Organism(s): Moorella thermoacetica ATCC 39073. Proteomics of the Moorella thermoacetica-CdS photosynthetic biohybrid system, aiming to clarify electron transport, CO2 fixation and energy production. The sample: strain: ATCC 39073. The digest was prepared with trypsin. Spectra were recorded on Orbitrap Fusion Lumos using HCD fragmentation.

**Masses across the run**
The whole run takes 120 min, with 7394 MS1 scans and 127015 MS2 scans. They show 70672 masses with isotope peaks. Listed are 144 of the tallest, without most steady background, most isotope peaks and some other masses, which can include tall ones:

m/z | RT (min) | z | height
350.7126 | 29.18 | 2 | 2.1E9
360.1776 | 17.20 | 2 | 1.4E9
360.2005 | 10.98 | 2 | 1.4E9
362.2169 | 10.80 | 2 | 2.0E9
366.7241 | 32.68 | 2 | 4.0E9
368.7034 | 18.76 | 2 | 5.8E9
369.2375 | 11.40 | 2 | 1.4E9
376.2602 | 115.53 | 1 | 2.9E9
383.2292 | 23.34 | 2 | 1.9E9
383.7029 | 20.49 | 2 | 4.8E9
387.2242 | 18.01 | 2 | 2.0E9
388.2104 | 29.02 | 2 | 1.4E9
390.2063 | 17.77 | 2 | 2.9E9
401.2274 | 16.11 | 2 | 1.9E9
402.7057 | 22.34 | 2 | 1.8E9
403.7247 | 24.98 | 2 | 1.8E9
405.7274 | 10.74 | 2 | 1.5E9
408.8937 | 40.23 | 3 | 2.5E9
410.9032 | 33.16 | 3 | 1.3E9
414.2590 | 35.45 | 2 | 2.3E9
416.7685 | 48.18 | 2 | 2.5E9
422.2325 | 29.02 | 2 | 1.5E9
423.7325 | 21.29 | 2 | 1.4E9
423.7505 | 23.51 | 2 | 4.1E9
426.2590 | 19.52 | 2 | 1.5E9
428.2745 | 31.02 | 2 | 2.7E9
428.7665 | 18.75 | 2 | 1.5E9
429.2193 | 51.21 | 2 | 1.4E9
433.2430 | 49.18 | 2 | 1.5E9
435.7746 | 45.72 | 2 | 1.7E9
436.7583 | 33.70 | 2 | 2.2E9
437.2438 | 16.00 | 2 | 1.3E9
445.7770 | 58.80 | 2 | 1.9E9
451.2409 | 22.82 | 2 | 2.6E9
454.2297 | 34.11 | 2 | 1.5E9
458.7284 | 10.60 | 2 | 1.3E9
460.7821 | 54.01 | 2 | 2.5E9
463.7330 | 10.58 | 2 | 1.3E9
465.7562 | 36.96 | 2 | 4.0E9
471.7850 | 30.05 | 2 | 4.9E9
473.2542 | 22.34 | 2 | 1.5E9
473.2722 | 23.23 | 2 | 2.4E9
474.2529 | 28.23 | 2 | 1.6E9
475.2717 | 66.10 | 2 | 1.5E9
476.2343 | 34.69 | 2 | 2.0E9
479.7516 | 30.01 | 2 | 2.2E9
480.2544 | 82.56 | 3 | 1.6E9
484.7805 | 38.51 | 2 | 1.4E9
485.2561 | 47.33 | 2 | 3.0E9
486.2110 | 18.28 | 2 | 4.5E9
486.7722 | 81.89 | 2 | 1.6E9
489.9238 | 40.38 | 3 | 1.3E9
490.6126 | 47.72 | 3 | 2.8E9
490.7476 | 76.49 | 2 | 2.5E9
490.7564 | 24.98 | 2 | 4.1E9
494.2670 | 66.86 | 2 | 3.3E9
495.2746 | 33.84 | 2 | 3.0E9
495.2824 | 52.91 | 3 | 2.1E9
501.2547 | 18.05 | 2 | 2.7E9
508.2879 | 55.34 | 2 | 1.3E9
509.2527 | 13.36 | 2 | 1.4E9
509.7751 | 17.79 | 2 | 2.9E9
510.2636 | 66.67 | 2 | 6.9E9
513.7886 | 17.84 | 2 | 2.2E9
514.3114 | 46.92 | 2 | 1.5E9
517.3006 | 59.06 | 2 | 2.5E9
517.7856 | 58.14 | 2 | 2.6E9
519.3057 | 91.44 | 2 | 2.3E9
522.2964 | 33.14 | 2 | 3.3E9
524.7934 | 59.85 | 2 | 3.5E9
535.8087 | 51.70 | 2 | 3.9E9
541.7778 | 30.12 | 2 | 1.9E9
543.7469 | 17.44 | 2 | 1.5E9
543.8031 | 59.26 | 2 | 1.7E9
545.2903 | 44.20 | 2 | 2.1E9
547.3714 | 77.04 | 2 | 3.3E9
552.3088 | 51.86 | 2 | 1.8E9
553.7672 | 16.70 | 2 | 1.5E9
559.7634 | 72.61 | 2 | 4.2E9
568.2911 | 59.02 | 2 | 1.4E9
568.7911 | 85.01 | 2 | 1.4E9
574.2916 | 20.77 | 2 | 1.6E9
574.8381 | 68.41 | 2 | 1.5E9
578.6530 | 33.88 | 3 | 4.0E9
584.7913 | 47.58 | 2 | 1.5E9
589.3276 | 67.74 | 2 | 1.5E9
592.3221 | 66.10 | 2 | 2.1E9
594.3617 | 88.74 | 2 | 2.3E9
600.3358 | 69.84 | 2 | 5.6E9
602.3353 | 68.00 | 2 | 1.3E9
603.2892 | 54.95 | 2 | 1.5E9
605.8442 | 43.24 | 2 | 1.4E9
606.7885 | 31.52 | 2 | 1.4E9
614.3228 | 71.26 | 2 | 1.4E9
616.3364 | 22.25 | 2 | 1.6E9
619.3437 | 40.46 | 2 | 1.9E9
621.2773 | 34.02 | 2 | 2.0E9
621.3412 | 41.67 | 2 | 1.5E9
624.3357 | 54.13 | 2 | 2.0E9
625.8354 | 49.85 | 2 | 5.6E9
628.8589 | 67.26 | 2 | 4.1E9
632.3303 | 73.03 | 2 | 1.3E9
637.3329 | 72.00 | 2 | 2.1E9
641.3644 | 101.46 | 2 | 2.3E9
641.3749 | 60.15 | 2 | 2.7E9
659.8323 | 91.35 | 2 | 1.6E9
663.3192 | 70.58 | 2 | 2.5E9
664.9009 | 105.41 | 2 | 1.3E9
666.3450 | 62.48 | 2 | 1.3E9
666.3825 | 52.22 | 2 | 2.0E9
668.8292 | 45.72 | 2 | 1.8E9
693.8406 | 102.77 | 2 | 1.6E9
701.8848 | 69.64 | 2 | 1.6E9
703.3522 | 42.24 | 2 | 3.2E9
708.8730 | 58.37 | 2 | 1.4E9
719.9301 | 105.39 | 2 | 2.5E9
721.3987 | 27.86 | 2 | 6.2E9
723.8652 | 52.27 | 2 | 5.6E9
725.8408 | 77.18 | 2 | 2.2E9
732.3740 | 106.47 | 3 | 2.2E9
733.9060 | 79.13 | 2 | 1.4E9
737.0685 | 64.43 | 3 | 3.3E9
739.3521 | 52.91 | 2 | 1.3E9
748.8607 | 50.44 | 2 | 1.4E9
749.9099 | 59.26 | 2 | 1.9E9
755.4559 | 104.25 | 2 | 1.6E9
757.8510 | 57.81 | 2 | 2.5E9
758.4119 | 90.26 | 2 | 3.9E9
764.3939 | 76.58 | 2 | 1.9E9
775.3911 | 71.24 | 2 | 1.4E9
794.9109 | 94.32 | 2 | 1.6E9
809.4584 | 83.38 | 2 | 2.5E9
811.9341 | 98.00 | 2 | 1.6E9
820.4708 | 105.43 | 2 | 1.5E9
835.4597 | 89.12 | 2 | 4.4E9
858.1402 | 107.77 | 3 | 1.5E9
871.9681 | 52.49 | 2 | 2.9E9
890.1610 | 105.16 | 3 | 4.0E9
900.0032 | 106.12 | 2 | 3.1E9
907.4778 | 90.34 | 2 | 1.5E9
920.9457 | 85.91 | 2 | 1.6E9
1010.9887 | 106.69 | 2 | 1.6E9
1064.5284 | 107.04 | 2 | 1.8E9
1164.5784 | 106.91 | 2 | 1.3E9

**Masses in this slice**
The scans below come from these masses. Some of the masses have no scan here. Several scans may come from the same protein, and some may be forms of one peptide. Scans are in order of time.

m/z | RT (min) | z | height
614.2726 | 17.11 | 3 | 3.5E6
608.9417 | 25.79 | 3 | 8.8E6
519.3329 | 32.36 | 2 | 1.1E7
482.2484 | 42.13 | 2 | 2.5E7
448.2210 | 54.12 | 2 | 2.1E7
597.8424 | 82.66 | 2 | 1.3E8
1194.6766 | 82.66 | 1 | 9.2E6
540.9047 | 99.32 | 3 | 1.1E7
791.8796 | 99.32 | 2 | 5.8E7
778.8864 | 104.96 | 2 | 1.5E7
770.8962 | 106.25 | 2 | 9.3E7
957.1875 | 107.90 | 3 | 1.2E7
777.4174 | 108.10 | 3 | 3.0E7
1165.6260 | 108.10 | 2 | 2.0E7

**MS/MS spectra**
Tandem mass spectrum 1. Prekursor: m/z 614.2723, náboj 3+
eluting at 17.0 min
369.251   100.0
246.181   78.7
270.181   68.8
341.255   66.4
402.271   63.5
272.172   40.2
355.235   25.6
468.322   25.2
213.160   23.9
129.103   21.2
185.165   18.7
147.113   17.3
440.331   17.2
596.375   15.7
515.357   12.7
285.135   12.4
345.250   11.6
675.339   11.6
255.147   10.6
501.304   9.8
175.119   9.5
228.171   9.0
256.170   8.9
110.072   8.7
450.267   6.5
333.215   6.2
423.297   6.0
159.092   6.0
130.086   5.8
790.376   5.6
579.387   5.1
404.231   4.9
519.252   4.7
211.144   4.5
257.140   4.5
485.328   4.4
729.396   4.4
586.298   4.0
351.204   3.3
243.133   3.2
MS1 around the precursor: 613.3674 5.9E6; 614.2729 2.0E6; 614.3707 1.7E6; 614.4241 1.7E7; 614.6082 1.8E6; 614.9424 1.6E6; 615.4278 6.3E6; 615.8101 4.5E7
Peak identities: 175.119 y1, 404.231 y3, 519.252 y4, 675.339 b5, 790.376 b6, 272.172 a2, 110.072 imm(H), 159.092 imm(W)
Proposed peptide: WIHTHDNM[Oxidation]DGVDQTR - 90%
Source protein: Phosphopentomutase (deoB, Q2RID0)

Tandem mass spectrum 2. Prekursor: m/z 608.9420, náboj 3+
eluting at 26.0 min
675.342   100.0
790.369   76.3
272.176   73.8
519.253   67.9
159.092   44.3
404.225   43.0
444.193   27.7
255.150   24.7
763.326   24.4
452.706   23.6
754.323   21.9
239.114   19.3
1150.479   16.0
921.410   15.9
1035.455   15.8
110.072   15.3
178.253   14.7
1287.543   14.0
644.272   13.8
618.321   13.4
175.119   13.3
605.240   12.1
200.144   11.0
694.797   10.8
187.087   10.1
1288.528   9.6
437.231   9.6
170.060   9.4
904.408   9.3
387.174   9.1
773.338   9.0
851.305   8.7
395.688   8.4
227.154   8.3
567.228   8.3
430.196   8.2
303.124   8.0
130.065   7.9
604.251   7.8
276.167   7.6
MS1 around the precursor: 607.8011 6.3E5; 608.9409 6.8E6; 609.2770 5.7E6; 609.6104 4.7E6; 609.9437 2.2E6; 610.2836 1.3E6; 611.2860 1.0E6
Against scan 1, this peptide measures about 15.99 Da lighter. The peaks in common include that scan's b5, b6, y1, y3 and y4.
Peak identities: 175.119 y1, 276.167 y2, 404.225 y3, 519.253 y4, 618.321 y5, 921.410 y8, 1287.543 y11, 644.272 y11++, 694.797 y12++, 763.326 y13++, 437.231 b3, 675.342 b5, 790.369 b6, 395.688 b6++, 904.408 b7, 452.706 b7++, 1035.455 b8, 1150.479 b9, 604.251 b10++, 773.338 y7-NH3, 387.174 y7-NH3++, 754.323 y13-H2O++, 444.193 b7-NH3++, 567.228 b9-NH3++, 272.176 a2, 239.114 int(HT), 110.072 imm(H), 159.092 imm(W)
Proposed peptide: WIHTHDNMDGVDQTR - 99%
Source protein: Phosphopentomutase (deoB, Q2RID0)

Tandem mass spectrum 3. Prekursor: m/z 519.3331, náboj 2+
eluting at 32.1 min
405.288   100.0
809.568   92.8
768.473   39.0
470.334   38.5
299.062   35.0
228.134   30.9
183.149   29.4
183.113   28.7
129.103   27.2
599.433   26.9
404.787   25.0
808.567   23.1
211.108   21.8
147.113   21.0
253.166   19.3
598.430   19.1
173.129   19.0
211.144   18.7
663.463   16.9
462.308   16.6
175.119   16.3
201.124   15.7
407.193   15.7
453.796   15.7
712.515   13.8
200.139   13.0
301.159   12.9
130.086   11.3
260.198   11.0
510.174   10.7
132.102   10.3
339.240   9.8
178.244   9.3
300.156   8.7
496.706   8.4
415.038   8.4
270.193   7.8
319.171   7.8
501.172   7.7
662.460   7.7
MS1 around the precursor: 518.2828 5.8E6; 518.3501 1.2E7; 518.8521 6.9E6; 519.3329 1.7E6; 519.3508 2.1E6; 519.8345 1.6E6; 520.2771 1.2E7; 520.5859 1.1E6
Peak identities: 175.119 y1, 768.473 y7, 270.193 b2, 253.166 b2-NH3
Proposed peptide: IRPLNIGVR - 30%; else something else - 70%
Source protein: Phosphopentomutase (deoB, Q2RID0), if the peptide is right

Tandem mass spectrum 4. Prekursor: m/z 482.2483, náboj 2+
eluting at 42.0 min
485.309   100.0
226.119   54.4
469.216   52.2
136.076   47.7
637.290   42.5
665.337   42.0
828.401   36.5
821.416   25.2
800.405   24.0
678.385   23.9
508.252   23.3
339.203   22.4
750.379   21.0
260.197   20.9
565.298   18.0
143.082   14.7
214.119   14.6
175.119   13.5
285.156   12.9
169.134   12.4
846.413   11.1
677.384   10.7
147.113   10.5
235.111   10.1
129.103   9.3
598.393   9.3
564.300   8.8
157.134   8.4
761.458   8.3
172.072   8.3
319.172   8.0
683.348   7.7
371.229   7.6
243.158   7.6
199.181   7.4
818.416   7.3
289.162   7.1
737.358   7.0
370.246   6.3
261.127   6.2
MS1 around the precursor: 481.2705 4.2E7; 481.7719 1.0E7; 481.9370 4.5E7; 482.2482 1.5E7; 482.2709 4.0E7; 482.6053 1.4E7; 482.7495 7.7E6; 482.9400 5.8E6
Peak identities: 175.119 y1, 508.252 y4, 637.290 y5, 750.379 y6, 821.416 y7, 143.082 b2, 214.119 b3
Proposed peptide: AAALEAFDR - 99%
Source protein: Phosphopentomutase (deoB, Q2RID0)

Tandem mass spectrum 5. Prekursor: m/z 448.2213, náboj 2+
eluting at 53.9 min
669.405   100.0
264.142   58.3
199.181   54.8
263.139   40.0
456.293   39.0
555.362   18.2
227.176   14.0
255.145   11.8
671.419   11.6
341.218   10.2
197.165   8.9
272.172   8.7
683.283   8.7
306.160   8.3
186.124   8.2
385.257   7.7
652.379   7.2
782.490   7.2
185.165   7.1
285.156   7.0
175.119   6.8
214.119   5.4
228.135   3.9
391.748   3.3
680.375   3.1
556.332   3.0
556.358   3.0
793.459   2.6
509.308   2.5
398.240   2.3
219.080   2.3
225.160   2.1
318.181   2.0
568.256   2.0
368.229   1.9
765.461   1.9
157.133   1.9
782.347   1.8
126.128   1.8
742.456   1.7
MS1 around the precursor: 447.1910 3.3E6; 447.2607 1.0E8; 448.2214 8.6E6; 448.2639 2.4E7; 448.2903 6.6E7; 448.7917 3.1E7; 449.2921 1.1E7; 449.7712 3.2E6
Peak identities: 175.119 y1, 306.160 y2, 568.256 y4, 683.283 y5, 782.347 y6, 185.165 a2
Proposed peptide: LVDFDMR - 80%; else something else - 20%
Source protein: Phosphopentomutase (deoB, Q2RID0), if the peptide is right

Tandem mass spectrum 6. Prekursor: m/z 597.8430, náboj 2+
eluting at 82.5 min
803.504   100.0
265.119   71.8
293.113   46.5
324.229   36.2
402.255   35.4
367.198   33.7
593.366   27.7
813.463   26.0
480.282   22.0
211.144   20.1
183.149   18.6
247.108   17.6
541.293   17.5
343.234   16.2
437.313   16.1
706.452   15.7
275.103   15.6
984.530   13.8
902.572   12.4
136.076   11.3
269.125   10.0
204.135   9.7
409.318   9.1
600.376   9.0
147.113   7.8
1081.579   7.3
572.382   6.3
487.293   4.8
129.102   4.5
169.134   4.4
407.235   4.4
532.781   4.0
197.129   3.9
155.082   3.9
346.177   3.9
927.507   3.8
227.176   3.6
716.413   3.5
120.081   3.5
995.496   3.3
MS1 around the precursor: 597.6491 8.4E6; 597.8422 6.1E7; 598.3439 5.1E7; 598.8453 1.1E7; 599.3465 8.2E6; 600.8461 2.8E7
Peak identities: 147.113 y1, 204.135 y2, 367.198 y3, 480.282 y4, 593.366 y5, 706.452 y6, 803.504 y7, 402.255 y7++, 902.572 y8, 293.113 b2, 129.102 y1-H2O, 275.103 b2-H2O, 265.119 a2, 169.134 int(VP-CO), 197.129 int(VP), 227.176 int(LL), 324.229 int(PLL), 437.313 int(PLLI), 600.376 int(PLLIY), 136.076 imm(Y)
Proposed peptide: EYVPLLIYGK - 99%
Source protein: Phosphopentomutase (deoB, Q2RID0)
Likely co-fragmented peptide: IPGNPWEIIR/2 at m/z 597.84, with 211.144 b2, 716.413 y5, 813.463 y6, 927.507 y7, 984.530 y8, 1081.579 y9

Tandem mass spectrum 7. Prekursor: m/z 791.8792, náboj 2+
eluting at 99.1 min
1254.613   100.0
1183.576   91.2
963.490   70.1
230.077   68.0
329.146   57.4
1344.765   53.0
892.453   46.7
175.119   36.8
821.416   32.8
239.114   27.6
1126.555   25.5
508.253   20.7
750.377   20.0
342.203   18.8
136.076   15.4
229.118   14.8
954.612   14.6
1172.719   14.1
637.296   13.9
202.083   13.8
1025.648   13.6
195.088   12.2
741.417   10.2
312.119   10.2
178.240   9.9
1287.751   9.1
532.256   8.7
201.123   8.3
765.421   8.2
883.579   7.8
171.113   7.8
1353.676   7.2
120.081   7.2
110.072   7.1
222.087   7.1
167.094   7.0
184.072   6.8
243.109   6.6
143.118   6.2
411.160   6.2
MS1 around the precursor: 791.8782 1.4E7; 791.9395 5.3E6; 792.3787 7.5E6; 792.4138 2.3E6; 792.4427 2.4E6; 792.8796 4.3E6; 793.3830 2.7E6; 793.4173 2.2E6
Compared with scan 4, this peptide measures about 619.26 Da heavier. Shared peaks include scan 4's y1, y4, y5, y6 and y7.
Peak identities: 175.119 y1, 508.253 y4, 637.296 y5, 750.377 y6, 821.416 y7, 892.453 y8, 963.490 y9, 1126.555 y10, 1183.576 y11, 1254.613 y12, 1353.676 y13, 230.077 b2, 329.146 b3, 312.119 b3-NH3, 202.083 a2, 143.118 int(VA-CO), 171.113 int(VA), 120.081 imm(F), 136.076 imm(Y)
Proposed peptide: NDVAGYAAALEAFDR - 99%
Source protein: Phosphopentomutase (deoB, Q2RID0)

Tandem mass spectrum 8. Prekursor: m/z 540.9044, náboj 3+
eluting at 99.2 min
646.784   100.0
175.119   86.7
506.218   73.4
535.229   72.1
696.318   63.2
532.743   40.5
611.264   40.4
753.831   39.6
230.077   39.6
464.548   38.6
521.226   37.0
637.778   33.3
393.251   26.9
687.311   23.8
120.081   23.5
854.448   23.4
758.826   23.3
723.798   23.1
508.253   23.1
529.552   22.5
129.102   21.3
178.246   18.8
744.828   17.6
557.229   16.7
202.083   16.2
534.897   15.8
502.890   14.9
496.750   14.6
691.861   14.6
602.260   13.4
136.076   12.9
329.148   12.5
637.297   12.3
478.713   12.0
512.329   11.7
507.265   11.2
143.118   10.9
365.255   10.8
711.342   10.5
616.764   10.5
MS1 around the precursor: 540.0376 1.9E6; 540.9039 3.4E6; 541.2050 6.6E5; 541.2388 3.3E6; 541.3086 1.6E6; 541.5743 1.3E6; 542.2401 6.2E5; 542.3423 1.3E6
Peak identities: 175.119 y1, 508.253 y4, 611.264 y11++, 646.784 y12++, 696.318 y13++, 464.548 y13+++, 753.831 y14++, 502.890 y14+++, 230.077 b2, 329.148 b3, 637.778 y12-H2O++, 687.311 y13-H2O++, 744.828 y14-H2O++, 602.260 b6-H2O, 202.083 a2, 534.897 p-H2O+++, 535.229 p-NH3+++, 120.081 imm(F), 136.076 imm(Y)
Proposed peptide: NDVAGYAAALEAFDR and a calcium ion in place of two protons (+37.947 Da), position not fixed by the fragments - 40%; else something else - 60%
Source protein: Phosphopentomutase (deoB, Q2RID0), if the peptide is right

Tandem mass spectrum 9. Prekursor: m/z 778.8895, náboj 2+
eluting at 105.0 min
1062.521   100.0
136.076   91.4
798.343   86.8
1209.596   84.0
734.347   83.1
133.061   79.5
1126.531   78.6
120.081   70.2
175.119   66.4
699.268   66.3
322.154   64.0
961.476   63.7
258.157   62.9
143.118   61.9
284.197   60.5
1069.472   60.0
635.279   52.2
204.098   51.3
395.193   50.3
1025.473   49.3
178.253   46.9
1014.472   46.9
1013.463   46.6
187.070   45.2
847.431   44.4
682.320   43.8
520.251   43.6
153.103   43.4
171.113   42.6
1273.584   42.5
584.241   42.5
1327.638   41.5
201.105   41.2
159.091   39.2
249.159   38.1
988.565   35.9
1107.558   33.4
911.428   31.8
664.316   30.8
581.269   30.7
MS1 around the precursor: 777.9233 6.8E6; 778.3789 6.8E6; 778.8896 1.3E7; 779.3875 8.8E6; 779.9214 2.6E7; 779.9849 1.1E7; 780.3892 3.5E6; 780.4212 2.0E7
Peak identities: 175.119 y1, 322.154 y2, 584.241 y4, 699.268 y5, 798.343 y6, 911.428 y7, 1025.473 y8, 1126.531 y9, 1273.584 y10, 171.113 b2, 284.197 b3, 258.157 y2-CH4SO, 520.251 y4-CH4SO, 635.279 y5-CH4SO, 734.347 y6-CH4SO, 847.431 y7-CH4SO, 961.476 y8-CH4SO, 1062.521 y9-CH4SO, 1209.596 y10-CH4SO, 153.103 b2-H2O, 143.118 a2, 120.081 imm(F)
Proposed peptide: GLIFTNLVDFDM[Oxidation]R - 90%
Source protein: Phosphopentomutase (deoB, Q2RID0)

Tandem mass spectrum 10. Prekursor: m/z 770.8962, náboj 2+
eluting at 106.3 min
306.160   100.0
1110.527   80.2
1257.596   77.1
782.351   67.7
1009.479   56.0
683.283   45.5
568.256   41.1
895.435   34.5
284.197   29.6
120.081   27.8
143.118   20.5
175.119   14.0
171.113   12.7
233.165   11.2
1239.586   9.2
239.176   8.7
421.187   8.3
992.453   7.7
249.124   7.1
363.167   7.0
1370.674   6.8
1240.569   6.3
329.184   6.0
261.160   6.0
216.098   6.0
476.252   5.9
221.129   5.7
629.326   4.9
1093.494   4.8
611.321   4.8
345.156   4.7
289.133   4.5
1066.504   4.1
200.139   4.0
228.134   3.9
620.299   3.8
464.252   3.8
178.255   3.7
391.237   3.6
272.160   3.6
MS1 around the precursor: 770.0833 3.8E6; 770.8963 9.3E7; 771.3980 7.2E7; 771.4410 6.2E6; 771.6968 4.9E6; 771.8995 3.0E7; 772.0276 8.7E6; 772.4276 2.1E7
Compared with scan 9, the neutral mass is about 15.99 Da lighter. Shared peaks include that scan's b2, b3 and y1. Moved by the same mass: that scan's y2 to 306.160, y4 to 568.256, y5 to 683.283, y6 to 782.351, y7 to 895.435.
Peak identities: 175.119 y1, 306.160 y2, 421.187 y3, 568.256 y4, 683.283 y5, 782.351 y6, 895.435 y7, 1009.479 y8, 1110.527 y9, 1257.596 y10, 1370.674 y11, 171.113 b2, 284.197 b3, 289.133 y2-NH3, 992.453 y8-NH3, 1093.494 y9-NH3, 1239.586 y10-H2O, 1240.569 y10-NH3, 620.299 y10-H2O++, 629.326 b6-NH3, 143.118 a2, 200.139 int(NL-CO), 216.098 int(TN), 221.129 int(FT-CO), 228.134 int(NL), 233.165 int(IF-CO), 249.124 int(FT), 261.160 int(IF), 329.184 int(TNL), 345.156 int(FTN-H2O), 363.167 int(FTN), 476.252 int(IFTN), 120.081 imm(F)
Proposed peptide: GLIFTNLVDFDMR - 99%
Source protein: Phosphopentomutase (deoB, Q2RID0)

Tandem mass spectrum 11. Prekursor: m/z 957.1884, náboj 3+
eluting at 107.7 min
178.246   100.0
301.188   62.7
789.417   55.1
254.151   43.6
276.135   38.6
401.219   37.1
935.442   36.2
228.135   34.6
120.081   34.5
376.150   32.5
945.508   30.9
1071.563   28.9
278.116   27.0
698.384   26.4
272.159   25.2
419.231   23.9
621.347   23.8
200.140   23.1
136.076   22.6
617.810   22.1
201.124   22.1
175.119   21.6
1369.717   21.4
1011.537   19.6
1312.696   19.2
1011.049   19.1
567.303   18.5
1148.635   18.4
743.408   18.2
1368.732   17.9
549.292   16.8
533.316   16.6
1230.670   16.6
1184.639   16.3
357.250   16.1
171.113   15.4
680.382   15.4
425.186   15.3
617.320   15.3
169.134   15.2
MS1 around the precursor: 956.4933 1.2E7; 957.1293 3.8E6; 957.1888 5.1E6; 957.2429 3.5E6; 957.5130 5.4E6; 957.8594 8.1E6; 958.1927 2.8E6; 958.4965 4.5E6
Peak identities: 301.188 y3, 789.417 y7, 945.508 y9, 228.135 b2, 1071.563 b10, 1184.639 b11, 1312.696 b13, 200.140 a2, 254.151 int(GVP), 272.159 int(ATV), 376.150 int(PYD), 120.081 imm(F), 136.076 imm(Y)
Proposed peptide: NIGVRPTFADLGATVADLLGVPYDLPGK - 90%
Source protein: Phosphopentomutase (deoB, Q2RID0)

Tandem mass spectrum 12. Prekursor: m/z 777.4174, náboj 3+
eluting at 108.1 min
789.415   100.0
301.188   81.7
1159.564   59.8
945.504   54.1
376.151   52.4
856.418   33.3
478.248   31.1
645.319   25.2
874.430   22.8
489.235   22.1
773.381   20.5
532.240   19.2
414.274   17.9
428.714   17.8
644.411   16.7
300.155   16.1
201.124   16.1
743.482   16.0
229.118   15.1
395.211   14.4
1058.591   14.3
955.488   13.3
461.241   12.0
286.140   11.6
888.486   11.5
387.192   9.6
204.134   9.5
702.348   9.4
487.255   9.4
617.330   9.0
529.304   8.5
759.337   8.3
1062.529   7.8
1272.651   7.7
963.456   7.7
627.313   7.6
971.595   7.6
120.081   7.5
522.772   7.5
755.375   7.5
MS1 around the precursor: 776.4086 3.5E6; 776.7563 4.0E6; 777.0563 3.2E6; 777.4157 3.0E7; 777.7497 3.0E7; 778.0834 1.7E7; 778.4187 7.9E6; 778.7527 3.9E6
Compared with scan 11, the neutral mass is about 539.31 Da lighter. Recurring here: scan 11's y3, y7 and y9. Moved by the same mass: scan 11's b10 to 532.240 (b5 here), b11 to 645.319 (b6 here), b13 to 773.381 (b8 here).
Peak identities: 204.134 y2, 301.188 y3, 414.274 y4, 529.304 y5, 789.415 y7, 395.211 y7++, 888.486 y8, 945.504 y9, 1058.591 y10, 532.240 b5, 645.319 b6, 702.348 b7, 773.381 b8, 874.430 b9, 1159.564 b12, 1272.651 b13, 627.313 b6-H2O, 755.375 b8-H2O, 856.418 b9-H2O, 955.488 b10-H2O, 617.330 a6, 201.124 int(TV), 229.118 int(DL), 286.140 int(DLG), 300.155 int(ADL), 376.151 int(PYD), 489.235 int(PYDL), 120.081 imm(F)
Proposed peptide: PTFADLGATVADLLGVPYDLPGK - 99%
Source protein: Phosphopentomutase (deoB, Q2RID0)

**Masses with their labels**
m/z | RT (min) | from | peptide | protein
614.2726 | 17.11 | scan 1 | WIHTHDNM[Oxidation]DGVDQTR | deoB
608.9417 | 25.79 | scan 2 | WIHTHDNMDGVDQTR | deoB
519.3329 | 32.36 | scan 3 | IRPLNIGVR (only a guess) | deoB, if the peptide is right
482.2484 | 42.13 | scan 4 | AAALEAFDR | deoB
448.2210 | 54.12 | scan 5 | LVDFDMR (uncertain) | deoB, if the peptide is right
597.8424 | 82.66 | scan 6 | EYVPLLIYGK | deoB
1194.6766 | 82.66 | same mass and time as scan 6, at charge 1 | EYVPLLIYGK | deoB
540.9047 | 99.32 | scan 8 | NDVAGYAAALEAFDR with a calcium ion in place of two protons (+37.947 Da) (unlocalised) (only a guess) | deoB, if the peptide is right
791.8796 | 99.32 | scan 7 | NDVAGYAAALEAFDR | deoB
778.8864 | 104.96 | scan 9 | GLIFTNLVDFDM[Oxidation]R | deoB
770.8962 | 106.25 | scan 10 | GLIFTNLVDFDMR | deoB
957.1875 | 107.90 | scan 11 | NIGVRPTFADLGATVADLLGVPYDLPGK | deoB
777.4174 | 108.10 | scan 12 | PTFADLGATVADLLGVPYDLPGK | deoB
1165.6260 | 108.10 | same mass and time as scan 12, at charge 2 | PTFADLGATVADLLGVPYDLPGK | deoB

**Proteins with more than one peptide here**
- Scans 1, 2, 4, 6, 7, 9, 10, 11 and 12: 7 peptides of Phosphopentomutase (deoB, Q2RID0). These scans cover residues 250-264, 273-285, 290-304, 339-348 and 354-381 of its 389 residues. Scans 3, 5 and 8 may belong here too.